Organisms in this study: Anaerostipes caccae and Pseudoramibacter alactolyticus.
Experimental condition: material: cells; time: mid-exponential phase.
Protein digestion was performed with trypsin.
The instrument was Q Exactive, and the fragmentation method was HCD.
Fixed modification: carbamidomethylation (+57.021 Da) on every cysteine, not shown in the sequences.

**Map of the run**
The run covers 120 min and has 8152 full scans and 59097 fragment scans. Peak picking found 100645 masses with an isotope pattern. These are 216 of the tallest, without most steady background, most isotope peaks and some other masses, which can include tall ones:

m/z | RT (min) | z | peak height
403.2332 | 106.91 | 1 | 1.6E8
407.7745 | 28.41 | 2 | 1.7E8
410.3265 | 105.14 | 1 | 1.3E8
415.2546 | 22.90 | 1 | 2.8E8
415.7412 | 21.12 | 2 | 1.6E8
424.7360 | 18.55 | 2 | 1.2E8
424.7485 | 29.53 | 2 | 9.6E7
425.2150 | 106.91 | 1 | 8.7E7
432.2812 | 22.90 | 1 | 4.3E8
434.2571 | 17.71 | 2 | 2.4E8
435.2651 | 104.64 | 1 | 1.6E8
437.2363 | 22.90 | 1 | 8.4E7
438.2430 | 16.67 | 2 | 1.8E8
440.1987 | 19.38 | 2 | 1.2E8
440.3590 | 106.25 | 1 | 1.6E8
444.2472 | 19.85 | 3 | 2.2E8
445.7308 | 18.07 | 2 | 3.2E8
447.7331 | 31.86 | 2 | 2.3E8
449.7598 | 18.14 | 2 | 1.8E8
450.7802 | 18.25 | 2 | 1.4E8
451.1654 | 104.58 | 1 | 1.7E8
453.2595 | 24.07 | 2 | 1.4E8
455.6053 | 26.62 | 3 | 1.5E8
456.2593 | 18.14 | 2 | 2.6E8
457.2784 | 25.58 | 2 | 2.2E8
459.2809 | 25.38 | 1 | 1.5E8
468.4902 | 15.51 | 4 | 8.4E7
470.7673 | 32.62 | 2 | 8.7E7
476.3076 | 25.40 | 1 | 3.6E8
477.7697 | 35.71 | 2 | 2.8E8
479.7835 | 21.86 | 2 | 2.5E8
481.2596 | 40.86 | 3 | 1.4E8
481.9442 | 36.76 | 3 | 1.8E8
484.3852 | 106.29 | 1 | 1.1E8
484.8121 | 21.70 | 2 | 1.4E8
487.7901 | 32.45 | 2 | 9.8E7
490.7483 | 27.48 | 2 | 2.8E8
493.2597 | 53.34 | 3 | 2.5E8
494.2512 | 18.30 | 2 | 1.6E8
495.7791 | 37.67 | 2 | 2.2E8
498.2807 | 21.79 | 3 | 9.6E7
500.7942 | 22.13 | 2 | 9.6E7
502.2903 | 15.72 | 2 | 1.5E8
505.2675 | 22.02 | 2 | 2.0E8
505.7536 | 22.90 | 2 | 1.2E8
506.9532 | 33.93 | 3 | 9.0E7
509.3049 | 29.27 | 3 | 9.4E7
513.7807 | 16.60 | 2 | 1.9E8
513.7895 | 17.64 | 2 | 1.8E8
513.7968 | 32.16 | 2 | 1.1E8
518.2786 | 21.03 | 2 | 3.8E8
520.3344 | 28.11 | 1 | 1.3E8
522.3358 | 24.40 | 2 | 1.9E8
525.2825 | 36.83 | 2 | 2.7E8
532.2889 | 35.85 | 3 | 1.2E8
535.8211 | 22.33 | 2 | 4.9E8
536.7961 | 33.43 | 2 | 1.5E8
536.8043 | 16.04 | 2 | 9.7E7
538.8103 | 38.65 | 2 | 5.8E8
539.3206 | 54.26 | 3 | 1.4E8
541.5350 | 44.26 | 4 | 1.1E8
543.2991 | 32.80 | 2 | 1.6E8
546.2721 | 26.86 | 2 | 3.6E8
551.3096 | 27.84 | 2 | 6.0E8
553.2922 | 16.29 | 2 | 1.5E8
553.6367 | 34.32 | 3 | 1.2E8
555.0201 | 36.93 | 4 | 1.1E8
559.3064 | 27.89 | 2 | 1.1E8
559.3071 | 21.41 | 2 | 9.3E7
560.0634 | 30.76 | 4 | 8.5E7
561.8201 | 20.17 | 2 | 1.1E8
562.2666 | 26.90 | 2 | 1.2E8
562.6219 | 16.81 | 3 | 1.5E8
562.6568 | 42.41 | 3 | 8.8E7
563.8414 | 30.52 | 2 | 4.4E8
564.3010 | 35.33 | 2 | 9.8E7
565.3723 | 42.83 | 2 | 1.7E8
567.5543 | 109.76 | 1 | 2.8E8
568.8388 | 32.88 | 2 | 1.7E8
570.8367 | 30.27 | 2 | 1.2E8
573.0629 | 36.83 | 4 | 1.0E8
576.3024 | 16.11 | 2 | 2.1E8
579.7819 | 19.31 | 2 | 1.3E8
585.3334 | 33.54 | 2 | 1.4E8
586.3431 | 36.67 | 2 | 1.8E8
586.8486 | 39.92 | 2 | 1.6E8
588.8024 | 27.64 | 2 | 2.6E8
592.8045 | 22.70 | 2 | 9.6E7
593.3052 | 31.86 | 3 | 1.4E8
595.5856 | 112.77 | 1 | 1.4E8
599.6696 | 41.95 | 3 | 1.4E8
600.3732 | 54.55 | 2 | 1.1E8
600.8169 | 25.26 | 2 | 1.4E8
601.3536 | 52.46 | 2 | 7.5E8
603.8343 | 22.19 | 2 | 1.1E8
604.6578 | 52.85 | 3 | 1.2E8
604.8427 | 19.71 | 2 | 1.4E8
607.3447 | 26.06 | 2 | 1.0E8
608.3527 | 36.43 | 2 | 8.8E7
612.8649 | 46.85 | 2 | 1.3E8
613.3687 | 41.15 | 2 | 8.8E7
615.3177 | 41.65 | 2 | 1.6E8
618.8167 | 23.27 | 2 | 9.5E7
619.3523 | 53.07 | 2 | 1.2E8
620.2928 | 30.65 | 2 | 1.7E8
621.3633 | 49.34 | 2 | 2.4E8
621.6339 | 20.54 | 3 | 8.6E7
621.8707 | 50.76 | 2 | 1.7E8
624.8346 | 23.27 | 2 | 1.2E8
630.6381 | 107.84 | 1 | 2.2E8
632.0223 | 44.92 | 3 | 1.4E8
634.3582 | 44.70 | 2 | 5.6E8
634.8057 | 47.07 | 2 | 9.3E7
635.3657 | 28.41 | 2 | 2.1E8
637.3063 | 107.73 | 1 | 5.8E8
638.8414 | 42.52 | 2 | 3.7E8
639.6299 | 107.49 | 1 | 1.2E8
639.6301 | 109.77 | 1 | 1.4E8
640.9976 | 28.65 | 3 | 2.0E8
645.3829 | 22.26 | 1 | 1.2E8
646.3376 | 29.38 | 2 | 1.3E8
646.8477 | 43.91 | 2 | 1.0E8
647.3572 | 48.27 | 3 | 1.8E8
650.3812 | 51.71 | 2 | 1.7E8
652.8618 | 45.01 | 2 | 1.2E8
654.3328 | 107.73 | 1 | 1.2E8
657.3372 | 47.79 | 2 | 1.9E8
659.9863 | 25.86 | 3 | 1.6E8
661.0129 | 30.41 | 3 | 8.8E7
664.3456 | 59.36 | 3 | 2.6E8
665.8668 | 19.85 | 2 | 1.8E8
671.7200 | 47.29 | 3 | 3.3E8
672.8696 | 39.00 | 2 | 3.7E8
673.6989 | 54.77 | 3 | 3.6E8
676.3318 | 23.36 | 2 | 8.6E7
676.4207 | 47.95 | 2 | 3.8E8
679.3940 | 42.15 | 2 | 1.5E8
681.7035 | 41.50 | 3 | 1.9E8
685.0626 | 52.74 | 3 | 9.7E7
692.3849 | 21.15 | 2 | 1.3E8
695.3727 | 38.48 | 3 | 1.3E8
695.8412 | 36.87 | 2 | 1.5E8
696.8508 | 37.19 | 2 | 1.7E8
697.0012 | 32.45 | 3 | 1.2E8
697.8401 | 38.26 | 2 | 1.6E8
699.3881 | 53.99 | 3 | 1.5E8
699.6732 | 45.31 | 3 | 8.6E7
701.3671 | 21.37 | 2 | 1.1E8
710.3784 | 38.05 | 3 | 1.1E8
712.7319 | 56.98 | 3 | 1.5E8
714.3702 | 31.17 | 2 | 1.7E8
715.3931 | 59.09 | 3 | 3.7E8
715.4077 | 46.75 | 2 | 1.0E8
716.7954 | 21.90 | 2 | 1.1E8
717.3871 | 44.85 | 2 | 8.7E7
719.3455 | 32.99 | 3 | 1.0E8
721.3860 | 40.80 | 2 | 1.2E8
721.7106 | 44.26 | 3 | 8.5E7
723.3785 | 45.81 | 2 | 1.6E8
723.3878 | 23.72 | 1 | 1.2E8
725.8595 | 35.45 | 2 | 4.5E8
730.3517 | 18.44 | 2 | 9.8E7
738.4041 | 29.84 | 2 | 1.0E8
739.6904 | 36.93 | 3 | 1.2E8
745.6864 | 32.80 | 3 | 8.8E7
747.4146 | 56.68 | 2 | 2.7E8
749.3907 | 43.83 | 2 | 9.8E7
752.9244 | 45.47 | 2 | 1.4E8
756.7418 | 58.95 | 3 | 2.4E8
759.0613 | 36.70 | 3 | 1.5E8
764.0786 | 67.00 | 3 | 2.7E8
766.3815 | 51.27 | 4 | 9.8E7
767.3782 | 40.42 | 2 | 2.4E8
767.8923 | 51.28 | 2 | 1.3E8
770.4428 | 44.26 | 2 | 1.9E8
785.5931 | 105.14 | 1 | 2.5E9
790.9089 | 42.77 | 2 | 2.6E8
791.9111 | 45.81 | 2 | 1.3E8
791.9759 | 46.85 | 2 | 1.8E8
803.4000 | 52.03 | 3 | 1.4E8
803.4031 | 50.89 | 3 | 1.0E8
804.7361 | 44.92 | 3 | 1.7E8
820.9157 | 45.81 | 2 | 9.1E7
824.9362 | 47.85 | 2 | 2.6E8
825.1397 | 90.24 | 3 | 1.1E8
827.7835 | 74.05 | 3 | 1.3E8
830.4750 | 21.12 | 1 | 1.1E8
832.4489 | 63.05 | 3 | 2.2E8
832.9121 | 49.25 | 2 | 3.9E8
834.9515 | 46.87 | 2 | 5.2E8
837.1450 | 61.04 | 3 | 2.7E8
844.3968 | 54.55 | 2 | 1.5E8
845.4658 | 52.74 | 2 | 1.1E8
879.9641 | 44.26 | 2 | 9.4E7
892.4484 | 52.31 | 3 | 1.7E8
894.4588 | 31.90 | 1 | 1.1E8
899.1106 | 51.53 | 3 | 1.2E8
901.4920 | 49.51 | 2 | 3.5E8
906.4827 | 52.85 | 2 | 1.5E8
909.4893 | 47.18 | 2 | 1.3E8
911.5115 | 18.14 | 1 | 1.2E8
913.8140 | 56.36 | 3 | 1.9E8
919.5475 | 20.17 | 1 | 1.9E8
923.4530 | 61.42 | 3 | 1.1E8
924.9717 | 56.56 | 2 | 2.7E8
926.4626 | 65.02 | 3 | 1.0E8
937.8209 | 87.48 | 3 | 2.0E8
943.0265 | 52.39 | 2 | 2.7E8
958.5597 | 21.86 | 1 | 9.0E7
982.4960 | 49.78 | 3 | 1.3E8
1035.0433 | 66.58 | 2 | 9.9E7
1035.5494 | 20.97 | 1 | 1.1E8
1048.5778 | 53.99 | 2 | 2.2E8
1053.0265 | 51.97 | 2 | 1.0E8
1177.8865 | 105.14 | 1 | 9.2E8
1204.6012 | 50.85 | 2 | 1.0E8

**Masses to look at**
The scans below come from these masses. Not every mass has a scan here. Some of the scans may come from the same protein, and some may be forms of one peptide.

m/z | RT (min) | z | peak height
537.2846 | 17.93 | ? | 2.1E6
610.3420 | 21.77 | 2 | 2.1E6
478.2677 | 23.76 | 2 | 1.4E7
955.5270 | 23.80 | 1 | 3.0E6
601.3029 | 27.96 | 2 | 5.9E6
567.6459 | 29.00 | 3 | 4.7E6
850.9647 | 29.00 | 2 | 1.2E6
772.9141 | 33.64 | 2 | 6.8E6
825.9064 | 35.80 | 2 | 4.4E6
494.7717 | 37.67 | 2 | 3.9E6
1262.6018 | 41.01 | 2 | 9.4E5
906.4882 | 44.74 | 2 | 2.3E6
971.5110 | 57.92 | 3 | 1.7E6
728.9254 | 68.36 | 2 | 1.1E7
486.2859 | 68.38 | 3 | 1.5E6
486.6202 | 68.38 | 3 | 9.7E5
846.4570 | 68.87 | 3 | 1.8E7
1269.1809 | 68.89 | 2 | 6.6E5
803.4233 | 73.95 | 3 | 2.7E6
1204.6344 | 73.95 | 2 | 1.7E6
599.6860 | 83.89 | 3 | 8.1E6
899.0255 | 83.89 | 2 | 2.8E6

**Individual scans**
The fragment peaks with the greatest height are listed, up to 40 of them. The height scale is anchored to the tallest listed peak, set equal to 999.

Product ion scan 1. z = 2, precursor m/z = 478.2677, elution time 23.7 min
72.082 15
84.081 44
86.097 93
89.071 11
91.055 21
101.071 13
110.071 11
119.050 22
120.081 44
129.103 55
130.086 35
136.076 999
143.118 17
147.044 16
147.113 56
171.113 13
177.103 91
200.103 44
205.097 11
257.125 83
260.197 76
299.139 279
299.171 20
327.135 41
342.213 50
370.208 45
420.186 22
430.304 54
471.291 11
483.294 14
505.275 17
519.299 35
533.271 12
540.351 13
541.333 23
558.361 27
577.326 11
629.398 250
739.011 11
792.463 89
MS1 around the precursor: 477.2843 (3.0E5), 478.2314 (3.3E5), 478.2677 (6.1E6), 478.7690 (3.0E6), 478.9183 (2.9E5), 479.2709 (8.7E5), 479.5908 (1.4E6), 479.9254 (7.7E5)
Annotation: 84.081: immonium K-NH3; 86.097: immonium L/I; 101.071: immonium Q; 129.103: y1-H2O; 130.086: y1-NH3; 136.076: immonium Y; 143.118: internal-GI-CO; 147.113: y1; 171.113: internal-GI; 200.103: internal-AQ; 257.125: internal-AQG; 260.197: y2; 299.139: a2; 299.171: internal-QGI; 327.135: b2; 370.208: internal-AQGI; 420.186: internal-YAQG; 430.304: y4; 541.333: y5-NH3; 558.361: y5; 629.398: y6; 792.463: y7
Candidates, best first:
1) YYAQGILK, 99%

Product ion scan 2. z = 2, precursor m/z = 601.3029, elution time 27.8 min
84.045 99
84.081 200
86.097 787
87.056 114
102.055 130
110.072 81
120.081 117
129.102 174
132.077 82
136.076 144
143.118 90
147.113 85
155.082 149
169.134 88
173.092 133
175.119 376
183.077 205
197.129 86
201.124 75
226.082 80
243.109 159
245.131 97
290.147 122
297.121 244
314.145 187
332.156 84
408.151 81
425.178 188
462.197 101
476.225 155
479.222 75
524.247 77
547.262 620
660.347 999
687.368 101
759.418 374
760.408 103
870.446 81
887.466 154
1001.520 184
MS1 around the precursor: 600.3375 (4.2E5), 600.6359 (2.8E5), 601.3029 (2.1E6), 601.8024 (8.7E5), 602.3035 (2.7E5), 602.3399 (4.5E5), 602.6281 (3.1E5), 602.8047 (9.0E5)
Annotation: 84.045: immonium E-H2O; 86.097: immonium L/I; 87.056: immonium N; 102.055: a1; 173.092: a2; 175.119: y1; 183.077: b2-H2O; 243.109: internal-NQ; 290.147: y2; 297.121: b3-H2O; 314.145: internal-ANQ; 425.178: b4-H2O; 476.225: y3; 524.247: b5-H2O; 547.262: y4; 660.347: y5; 759.418: y6; 870.446: y7-NH3; 887.466: y7; 1001.520: y8
Candidates, best first:
1) EANQVLAWDR, 99%

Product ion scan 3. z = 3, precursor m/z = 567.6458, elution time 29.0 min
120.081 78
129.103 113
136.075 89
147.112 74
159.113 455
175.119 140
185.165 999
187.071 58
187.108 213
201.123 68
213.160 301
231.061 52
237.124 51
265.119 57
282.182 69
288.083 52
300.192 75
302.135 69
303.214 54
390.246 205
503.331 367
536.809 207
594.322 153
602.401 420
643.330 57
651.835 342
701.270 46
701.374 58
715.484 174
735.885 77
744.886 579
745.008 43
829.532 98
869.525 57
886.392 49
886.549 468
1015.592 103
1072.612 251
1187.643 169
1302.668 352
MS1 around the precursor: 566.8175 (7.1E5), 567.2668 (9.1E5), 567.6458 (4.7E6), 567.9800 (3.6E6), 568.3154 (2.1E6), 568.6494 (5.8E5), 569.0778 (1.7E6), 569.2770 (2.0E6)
Annotation: 159.113: internal-SV-CO; 175.119: y1; 185.165: a2; 187.071: internal-GE; 187.108: internal-SV; 201.123: internal-IS; 213.160: b2; 231.061: internal-DD; 282.182: b3-H2O; 288.083: internal-DDG; 300.192: b3; 302.135: internal-SVD; 303.214: y2; 390.246: y3; 503.331: y4; 536.809: y10^2; 594.322: y11^2; 602.401: y5; 643.330: y12-NH3^2; 651.835: y12^2; 701.374: y13^2; 715.484: y6; 735.885: y14-H2O^2; 744.886: y14^2; 829.532: y7; 869.525: y8-NH3; 886.549: y8; 1015.592: y9; 1072.612: y10; 1187.643: y11; 1302.668: y12
Candidates, best first:
1) VISVDDGEGNIVLSKR, 99%

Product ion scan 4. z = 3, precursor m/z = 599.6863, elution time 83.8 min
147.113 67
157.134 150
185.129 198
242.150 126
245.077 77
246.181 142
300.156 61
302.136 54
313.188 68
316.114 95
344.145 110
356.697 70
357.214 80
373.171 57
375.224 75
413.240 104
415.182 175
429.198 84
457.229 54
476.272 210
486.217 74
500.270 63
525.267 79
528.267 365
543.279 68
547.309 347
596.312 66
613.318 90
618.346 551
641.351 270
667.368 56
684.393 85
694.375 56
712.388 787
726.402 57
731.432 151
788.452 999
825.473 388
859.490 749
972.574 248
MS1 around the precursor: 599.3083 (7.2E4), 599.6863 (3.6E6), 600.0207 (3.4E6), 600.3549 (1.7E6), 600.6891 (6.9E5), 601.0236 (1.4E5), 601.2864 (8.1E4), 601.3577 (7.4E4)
Annotation: 147.113: y1; 157.134: a2; 185.129: b2; 242.150: internal-IAG; 245.077: internal-DE; 246.181: y2; 300.156: b3; 302.136: internal-ATE; 313.188: internal-AGLA; 316.114: internal-ADE; 344.145: internal-DEV; 357.214: y3-H2O; 373.171: internal-AATE; 375.224: y3; 413.240: internal-EVIA; 415.182: internal-ADEV; 429.198: b4; 457.229: internal-DEVI; 476.272: y4; 500.270: a5; 528.267: b5; 547.309: y5; 618.346: y6; 641.351: b6; 684.393: a7; 694.375: b7-H2O; 712.388: b7; 731.432: y7; 788.452: y8; 825.473: b8; 859.490: y9; 972.574: y10
Candidates, best first:
1) IADEVIAIIAGLAATEVK, 99%

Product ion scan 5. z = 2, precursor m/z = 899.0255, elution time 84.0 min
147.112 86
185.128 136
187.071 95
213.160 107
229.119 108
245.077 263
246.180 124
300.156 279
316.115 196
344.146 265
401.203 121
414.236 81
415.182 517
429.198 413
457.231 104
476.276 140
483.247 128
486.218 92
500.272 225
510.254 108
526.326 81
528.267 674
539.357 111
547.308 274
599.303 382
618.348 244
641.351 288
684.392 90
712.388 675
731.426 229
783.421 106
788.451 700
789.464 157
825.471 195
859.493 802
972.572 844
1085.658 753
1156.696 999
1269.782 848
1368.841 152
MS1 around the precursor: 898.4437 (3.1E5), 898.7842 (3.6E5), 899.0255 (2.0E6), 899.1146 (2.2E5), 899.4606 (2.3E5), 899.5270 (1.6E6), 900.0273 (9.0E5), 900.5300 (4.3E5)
The same neutral mass as scan 4, in a different charge state and at about the same time. The peaks in common include scan 4's y2, y4, y5, y6, y7, y8, y9 and y10.
Annotation: 147.112: y1; 185.128: b2; 187.071: internal-AD; 213.160: internal-VI; 229.119: internal-EV; 245.077: internal-DE; 246.180: y2; 300.156: b3; 316.115: internal-ADE; 344.146: internal-DEV; 401.203: a4; 415.182: internal-ADEV; 429.198: b4; 457.231: internal-DEVI; 476.276: y4; 500.272: a5; 510.254: b5-H2O; 528.267: b5; 547.308: y5; 618.348: y6; 641.351: b6; 684.392: a7; 712.388: b7; 731.426: y7; 788.451: y8; 825.471: b8; 859.493: y9; 972.572: y10; 1085.658: y11; 1156.696: y12; 1269.782: y13; 1368.841: y14
Candidates, best first:
1) IADEVIAIIAGLAATEVK, 99%

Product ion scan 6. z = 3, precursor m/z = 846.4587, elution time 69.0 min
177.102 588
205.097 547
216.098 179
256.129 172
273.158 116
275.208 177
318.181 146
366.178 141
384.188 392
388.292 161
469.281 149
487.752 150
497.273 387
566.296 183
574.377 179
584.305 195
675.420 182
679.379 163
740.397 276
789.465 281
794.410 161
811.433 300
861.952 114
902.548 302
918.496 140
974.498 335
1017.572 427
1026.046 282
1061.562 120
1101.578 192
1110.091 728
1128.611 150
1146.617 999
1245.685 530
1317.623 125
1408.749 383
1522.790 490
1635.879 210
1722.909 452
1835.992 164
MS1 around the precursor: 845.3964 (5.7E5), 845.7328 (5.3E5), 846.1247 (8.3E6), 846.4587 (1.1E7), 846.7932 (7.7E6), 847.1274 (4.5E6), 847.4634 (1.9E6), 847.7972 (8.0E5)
Annotation: 177.102: a2; 205.097: b2; 216.098: internal-SQ; 256.129: internal-PAS; 275.208: y2; 318.181: b3; 384.188: internal-PASQ; 388.292: y3; 497.273: internal-PASQL; 574.377: y4; 584.305: internal-PASQLS; 675.420: y5; 740.397: y19^3; 789.465: y6; 861.952: y14^2; 902.548: y7; 918.496: y15^2; 1017.572: y8; 1026.046: y17^2; 1061.562: y18^2; 1101.578: y19-NH3^2; 1110.091: y19^2; 1128.611: b11; 1146.617: y9; 1245.685: y10; 1408.749: y11; 1522.790: y12; 1635.879: y13; 1722.909: y14; 1835.992: y15
Candidates, best first:
1) GFIPASQLSLNYVEDLNTWLKK picked at isotope +1, 99%

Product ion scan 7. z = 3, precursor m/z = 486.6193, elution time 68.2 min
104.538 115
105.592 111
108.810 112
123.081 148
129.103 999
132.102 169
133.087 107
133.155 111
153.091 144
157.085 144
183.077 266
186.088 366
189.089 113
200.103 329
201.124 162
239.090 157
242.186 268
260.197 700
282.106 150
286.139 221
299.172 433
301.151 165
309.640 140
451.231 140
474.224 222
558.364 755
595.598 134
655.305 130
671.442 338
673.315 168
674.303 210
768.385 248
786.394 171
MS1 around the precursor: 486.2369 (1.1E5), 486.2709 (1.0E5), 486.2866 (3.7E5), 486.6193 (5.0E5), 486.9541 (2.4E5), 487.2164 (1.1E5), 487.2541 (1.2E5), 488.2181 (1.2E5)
Annotation: 132.102: y1; 183.077: b2-NH3; 186.088: internal-AN; 189.089: internal-TS; 200.103: b2; 201.124: internal-SL; 242.186: y2-H2O; 260.197: y2; 286.139: internal-LGD; 299.172: internal-LAN; 301.151: b3; 558.364: y5; 655.305: b7-H2O; 671.442: y6; 673.315: b7; 768.385: b8-H2O; 786.394: b8
Candidates, best first:
1) AQTSLGDLLANLKL picked at isotope +1, 99%

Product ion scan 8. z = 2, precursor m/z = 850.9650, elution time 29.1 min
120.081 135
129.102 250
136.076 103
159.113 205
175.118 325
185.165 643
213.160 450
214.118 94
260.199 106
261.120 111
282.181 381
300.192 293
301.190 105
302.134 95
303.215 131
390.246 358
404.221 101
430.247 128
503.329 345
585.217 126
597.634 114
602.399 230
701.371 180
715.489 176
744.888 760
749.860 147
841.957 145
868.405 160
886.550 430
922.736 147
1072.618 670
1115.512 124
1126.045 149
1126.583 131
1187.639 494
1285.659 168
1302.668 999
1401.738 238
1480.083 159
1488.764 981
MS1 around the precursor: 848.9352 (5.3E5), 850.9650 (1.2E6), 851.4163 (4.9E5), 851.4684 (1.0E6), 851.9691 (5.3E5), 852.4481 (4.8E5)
The same neutral mass as scan 3, in a different charge state and at about the same time. Shared peaks include that scan's y5, y6, y8, y10, y11, y12, y13^2 and y14^2.
Annotation: 175.118: y1; 185.165: a2; 213.160: b2; 282.181: b3-H2O; 300.192: b3; 302.134: internal-SVD; 303.215: y2; 390.246: y3; 503.329: y4; 602.399: y5; 701.371: y13^2; 715.489: y6; 744.888: y14^2; 841.957: prec-H2O^2; 886.550: y8; 1072.618: y10; 1187.639: y11; 1302.668: y12; 1401.738: y13; 1488.764: y14
Candidates, best first:
1) VISVDDGEGNIVLSKR, 99%

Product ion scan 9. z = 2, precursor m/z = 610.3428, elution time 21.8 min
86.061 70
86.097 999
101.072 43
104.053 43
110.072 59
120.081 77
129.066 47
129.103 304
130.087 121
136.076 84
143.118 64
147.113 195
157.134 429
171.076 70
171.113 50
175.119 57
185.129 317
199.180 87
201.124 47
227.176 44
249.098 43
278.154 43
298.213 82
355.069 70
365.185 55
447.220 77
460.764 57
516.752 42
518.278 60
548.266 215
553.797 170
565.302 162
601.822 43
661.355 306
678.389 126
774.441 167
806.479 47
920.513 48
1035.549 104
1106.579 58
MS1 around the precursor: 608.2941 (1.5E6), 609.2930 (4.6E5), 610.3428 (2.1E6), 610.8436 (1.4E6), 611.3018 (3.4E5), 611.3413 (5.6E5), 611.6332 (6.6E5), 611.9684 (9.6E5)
Annotation: 86.097: immonium L/I; 104.053: immonium M; 129.103: y1-H2O; 130.087: y1-NH3; 147.113: y1; 157.134: a2; 185.129: b2; 201.124: internal-IS; 278.154: y2; 365.185: y3; 460.764: y8^2; 518.278: y9^2; 553.797: y10^2; 565.302: y5; 601.822: prec-NH3^2; 661.355: y6-NH3; 678.389: y6; 806.479: y7; 920.513: y8; 1035.549: y9; 1106.579: y10
Candidates, best first:
1) IADNKISLSMK, 99%

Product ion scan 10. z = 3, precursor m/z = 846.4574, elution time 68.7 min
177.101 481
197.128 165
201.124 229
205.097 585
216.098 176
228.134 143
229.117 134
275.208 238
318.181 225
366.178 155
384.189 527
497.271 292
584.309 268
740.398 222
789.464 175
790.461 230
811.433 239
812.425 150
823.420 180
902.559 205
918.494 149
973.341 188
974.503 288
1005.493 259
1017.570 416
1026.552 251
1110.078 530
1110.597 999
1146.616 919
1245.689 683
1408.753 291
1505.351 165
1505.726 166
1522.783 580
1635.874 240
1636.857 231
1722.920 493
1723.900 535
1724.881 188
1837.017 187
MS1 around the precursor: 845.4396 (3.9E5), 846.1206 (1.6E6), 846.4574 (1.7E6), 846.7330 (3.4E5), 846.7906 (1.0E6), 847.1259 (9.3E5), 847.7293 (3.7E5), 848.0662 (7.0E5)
Annotation: 177.101: a2; 201.124: internal-LS; 205.097: b2; 216.098: internal-SQ; 228.134: internal-LN; 229.117: internal-VE; 275.208: y2; 318.181: b3; 384.189: internal-PASQ; 497.271: internal-PASQL; 740.398: y19^3; 789.464: y6; 790.461: y6 iso1; 902.559: y7; 918.494: y15^2; 1017.570: y8; 1110.078: y19^2; 1110.597: b11-H2O; 1146.616: y9; 1245.689: y10; 1408.753: y11; 1522.783: y12; 1635.874: y13; 1722.920: y14
Candidates, best first:
1) GFIPASQLSLNYVEDLNTWLKK picked at isotope +1, 98%

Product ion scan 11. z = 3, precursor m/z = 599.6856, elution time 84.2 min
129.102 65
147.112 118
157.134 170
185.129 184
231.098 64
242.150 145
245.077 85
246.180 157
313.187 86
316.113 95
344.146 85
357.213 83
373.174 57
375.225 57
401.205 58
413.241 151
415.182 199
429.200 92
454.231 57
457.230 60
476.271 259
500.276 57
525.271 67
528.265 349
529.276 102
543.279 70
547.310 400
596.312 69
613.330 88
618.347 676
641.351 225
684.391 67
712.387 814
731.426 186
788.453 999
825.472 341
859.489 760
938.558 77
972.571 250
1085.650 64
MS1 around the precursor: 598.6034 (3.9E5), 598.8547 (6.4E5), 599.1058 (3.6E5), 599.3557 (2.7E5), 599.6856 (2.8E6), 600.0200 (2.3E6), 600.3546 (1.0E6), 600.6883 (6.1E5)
The same neutral mass as scan 5, in a different charge state and at about the same time. Recurring here: scan 5's y4, y5, y6, y7, y8, y9, y10 and y11.
Annotation: 129.102: y1-H2O; 147.112: y1; 157.134: a2; 185.129: b2; 231.098: internal-TE; 242.150: internal-IAG; 245.077: internal-DE; 246.180: y2; 313.187: internal-AGLA; 316.113: internal-ADE; 344.146: internal-DEV; 357.213: y3-H2O; 373.174: internal-AATE; 375.225: y3; 401.205: a4; 413.241: internal-EVIA; 415.182: internal-ADEV; 429.200: b4; 457.230: internal-DEVI; 476.271: y4; 528.265: b5; 547.310: y5; 618.347: y6; 641.351: b6; 684.391: a7; 712.387: b7; 731.426: y7; 788.453: y8; 825.472: b8; 859.489: y9; 938.558: b9; 972.571: y10; 1085.650: y11
Candidates, best first:
1) IADEVIAIIAGLAATEVK, 99%

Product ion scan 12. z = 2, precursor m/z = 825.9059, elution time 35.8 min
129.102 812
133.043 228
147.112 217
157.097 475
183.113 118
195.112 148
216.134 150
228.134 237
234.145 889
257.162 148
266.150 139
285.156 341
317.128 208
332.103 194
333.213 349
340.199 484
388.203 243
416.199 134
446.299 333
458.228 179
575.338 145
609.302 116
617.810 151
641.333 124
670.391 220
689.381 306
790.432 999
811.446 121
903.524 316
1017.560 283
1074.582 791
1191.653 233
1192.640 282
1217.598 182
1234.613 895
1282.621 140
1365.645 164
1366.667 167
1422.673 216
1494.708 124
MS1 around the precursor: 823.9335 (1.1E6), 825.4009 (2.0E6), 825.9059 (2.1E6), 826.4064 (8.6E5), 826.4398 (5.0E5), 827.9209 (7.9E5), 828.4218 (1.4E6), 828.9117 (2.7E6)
Annotation: 129.102: a2; 133.043: immonium C(cam); 147.112: y1; 157.097: b2; 216.134: y2-H2O; 228.134: b3; 234.145: y2; 257.162: a4; 285.156: b4; 332.103: internal-CGN; 333.213: y3; 388.203: a5; 416.199: b5; 446.299: y4; 458.228: internal-ITNE; 575.338: y5; 609.302: y11-NH3^2; 617.810: y11^2; 689.381: y6; 790.432: y7; 903.524: y8; 1017.560: y9; 1074.582: y10; 1217.598: y11-NH3; 1234.613: y11; 1365.645: y12; 1422.673: y13
Candidates, best first:
1) GVAGMCGNITNELVSK picked at isotope +1, 99%

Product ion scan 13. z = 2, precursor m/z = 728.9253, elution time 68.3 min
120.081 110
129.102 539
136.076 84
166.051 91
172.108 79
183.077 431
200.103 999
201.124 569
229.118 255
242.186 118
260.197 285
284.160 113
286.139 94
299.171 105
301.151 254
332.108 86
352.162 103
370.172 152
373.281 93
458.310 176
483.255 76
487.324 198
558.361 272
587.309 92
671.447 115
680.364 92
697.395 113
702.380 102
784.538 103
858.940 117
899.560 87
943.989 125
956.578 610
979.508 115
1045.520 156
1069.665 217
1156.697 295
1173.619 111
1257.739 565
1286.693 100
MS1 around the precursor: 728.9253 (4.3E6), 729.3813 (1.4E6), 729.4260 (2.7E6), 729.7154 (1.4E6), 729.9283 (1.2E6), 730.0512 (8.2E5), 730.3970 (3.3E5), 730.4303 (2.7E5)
Annotation: 172.108: a2; 183.077: b2-NH3; 200.103: b2; 201.124: internal-SL; 229.118: internal-DL; 242.186: y2-H2O; 260.197: y2; 286.139: internal-LGD; 299.171: internal-LAN; 301.151: b3; 370.172: b4-H2O; 373.281: y3; 483.255: b5-H2O; 487.324: y4; 558.361: y5; 671.447: y6; 784.538: y7; 899.560: y8; 956.578: y9; 1069.665: y10; 1156.697: y11; 1257.739: y12
Candidates, best first:
1) AQTSLGDLLANLKL, 99%

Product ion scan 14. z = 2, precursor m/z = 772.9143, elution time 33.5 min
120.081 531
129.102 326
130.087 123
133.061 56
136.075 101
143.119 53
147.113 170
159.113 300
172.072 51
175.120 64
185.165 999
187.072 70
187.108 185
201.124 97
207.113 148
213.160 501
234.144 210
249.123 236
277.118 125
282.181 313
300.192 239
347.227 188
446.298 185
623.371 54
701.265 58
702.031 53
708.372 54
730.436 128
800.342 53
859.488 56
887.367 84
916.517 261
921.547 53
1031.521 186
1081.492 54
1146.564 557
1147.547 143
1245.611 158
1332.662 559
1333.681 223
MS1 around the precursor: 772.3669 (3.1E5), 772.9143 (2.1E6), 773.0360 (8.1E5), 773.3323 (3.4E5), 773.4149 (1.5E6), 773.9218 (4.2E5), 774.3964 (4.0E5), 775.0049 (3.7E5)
Relative to scan 8, the neutral mass is about 156.10 Da lighter. Recurring here: that scan's b2 and b3. Shifted by that mass: scan 8's y2 to 147.113 (y1 here), y3 to 234.144 (y2 here), y4 to 347.227 (y3 here), y5 to 446.298 (y4 here), y8 to 730.436 (y7 here).
Annotation: 129.102: y1-H2O; 130.087: y1-NH3; 147.113: y1; 159.113: internal-SV-CO; 172.072: internal-GN; 185.165: a2; 187.072: internal-GE; 187.108: internal-SV; 201.124: internal-IS; 213.160: b2; 234.144: y2; 282.181: b3-H2O; 300.192: b3; 347.227: y3; 446.298: y4; 730.436: y7; 859.488: y8; 916.517: y9; 1031.521: y10; 1146.564: y11; 1245.611: y12; 1332.662: y13
Candidates, best first:
1) VISVDDGEGNIVLSK, 99%

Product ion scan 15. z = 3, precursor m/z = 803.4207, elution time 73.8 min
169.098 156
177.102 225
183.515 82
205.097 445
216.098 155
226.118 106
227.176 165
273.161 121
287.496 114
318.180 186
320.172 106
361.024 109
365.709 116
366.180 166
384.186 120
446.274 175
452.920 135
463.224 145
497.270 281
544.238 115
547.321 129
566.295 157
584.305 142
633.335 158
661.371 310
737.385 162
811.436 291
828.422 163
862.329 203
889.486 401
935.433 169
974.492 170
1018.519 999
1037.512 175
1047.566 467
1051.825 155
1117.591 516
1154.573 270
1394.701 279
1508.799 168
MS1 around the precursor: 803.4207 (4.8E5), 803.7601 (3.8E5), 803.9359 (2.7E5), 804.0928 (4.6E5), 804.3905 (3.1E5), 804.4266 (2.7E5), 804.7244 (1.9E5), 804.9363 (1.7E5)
Annotation: 169.098: internal-PA; 177.102: a2; 205.097: b2; 216.098: internal-SQ; 318.180: b3; 384.186: internal-PASQ; 446.274: y3; 497.270: internal-PASQL; 547.321: y4; 584.305: internal-PASQLS; 661.371: y5; 889.486: y7; 1018.519: y8; 1037.512: y18-NH3^2; 1117.591: y9; 1394.701: y11
Candidates, best first:
1) GFIPASQLSLNYVEDLNTWLK, 90%

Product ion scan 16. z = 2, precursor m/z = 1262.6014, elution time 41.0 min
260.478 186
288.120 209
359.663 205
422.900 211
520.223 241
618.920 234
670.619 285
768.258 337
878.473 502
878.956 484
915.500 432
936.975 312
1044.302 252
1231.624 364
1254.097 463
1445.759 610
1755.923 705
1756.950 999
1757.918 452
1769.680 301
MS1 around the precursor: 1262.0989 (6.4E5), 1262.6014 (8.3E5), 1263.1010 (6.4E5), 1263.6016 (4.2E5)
Annotation: 288.120: b3; 768.258: b7; 878.473: y16^2; 1231.624: y11; 1445.759: y13; 1755.923: y16
Candidates, best first:
1) ASEYSDDPNVTLTEALNEGDRVK picked at isotope +1, 60%
2) something else, 40%

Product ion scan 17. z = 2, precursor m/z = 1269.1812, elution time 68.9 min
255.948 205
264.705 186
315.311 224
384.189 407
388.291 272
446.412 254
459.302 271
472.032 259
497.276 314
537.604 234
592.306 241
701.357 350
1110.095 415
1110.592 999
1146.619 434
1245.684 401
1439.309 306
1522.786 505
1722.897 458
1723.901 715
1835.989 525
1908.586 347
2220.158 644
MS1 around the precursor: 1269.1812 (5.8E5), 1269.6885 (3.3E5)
Annotation: 384.189: internal-PASQ; 388.291: y3; 701.357: b7; 1110.095: y19^2; 1110.592: b11-H2O; 1146.619: y9; 1245.684: y10; 1522.786: y12; 1722.897: y14; 1723.901: y14 iso1; 1835.989: y15
Candidates, best first:
1) GFIPASQLSLNYVEDLNTWLKK picked at isotope +1, 90%

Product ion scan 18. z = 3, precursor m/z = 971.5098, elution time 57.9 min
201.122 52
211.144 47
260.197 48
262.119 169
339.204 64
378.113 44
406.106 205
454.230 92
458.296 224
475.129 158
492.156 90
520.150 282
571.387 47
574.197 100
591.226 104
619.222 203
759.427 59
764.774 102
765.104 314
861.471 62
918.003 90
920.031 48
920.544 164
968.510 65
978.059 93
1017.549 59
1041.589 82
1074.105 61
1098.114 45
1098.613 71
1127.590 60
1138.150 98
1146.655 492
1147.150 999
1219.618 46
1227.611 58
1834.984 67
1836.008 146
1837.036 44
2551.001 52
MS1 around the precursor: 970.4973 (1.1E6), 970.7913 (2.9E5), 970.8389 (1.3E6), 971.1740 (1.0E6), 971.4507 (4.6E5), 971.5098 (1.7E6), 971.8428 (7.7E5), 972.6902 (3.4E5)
Annotation: no assignments
Candidates, best first: no reliable match

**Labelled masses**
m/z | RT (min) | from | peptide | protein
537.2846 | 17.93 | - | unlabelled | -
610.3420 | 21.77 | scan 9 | IADNKISLSMK | S1 RNA binding domain protein (B0MBX8)
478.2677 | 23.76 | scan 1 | YYAQGILK | S1 RNA binding domain protein (B0MBX8)
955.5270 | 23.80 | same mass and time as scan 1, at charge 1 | YYAQGILK | S1 RNA binding domain protein (B0MBX8)
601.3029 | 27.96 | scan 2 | EANQVLAWDR | S1 RNA binding domain protein (B0MBX8)
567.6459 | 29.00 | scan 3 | VISVDDGEGNIVLSKR | S1 RNA binding domain protein (B0MBX8)
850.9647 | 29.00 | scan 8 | VISVDDGEGNIVLSKR | S1 RNA binding domain protein (B0MBX8)
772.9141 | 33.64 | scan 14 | VISVDDGEGNIVLSK | S1 RNA binding domain protein (B0MBX8)
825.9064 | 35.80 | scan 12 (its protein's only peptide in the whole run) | GVAGMCGNITNELVSK picked at isotope +1 | Alkaline shock protein 23 (B0MDS3) (rests on one peptide)
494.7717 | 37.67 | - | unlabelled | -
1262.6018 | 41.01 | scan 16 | ASEYSDDPNVTLTEALNEGDRVK picked at isotope +1 (uncertain) | S1 RNA binding domain protein (B0MBX8), if the peptide is right
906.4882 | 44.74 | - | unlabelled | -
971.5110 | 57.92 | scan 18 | unlabelled | -
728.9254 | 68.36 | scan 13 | AQTSLGDLLANLKL | S1 RNA binding domain protein (B0MBX8)
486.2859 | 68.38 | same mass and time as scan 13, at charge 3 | AQTSLGDLLANLKL | S1 RNA binding domain protein (B0MBX8)
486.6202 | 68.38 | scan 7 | AQTSLGDLLANLKL picked at isotope +1 | S1 RNA binding domain protein (B0MBX8)
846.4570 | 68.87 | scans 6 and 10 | GFIPASQLSLNYVEDLNTWLKK picked at isotope +1 | S1 RNA binding domain protein (B0MBX8)
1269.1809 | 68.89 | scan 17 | GFIPASQLSLNYVEDLNTWLKK picked at isotope +1 | S1 RNA binding domain protein (B0MBX8)
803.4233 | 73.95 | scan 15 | GFIPASQLSLNYVEDLNTWLK | S1 RNA binding domain protein (B0MBX8)
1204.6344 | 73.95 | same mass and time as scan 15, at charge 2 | GFIPASQLSLNYVEDLNTWLK | S1 RNA binding domain protein (B0MBX8)
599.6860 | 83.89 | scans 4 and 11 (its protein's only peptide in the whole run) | IADEVIAIIAGLAATEVK | Alkaline shock protein 23 (B0MDS3) (rests on one peptide)
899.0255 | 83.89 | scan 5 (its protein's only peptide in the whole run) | IADEVIAIIAGLAATEVK | Alkaline shock protein 23 (B0MDS3) (rests on one peptide)

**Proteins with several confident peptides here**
- Scans 1, 2, 3, 6, 7, 8, 9, 10, 13, 14, 15 and 17: 8 peptides of S1 RNA binding domain protein (ANACAC_00921, B0MBX8, Anaerostipes caccae). These scans cover residues 53-60, 86-111, 143-164, 263-273 and 296-309 of its 309 residues. Scan 16 may belong here too.
- Scans 4, 5, 11 and 12: 2 peptides of Alkaline shock protein 23 (ANACAC_01716, B0MDS3, Anaerostipes caccae). These scans cover residues 21-54 of its 125 residues.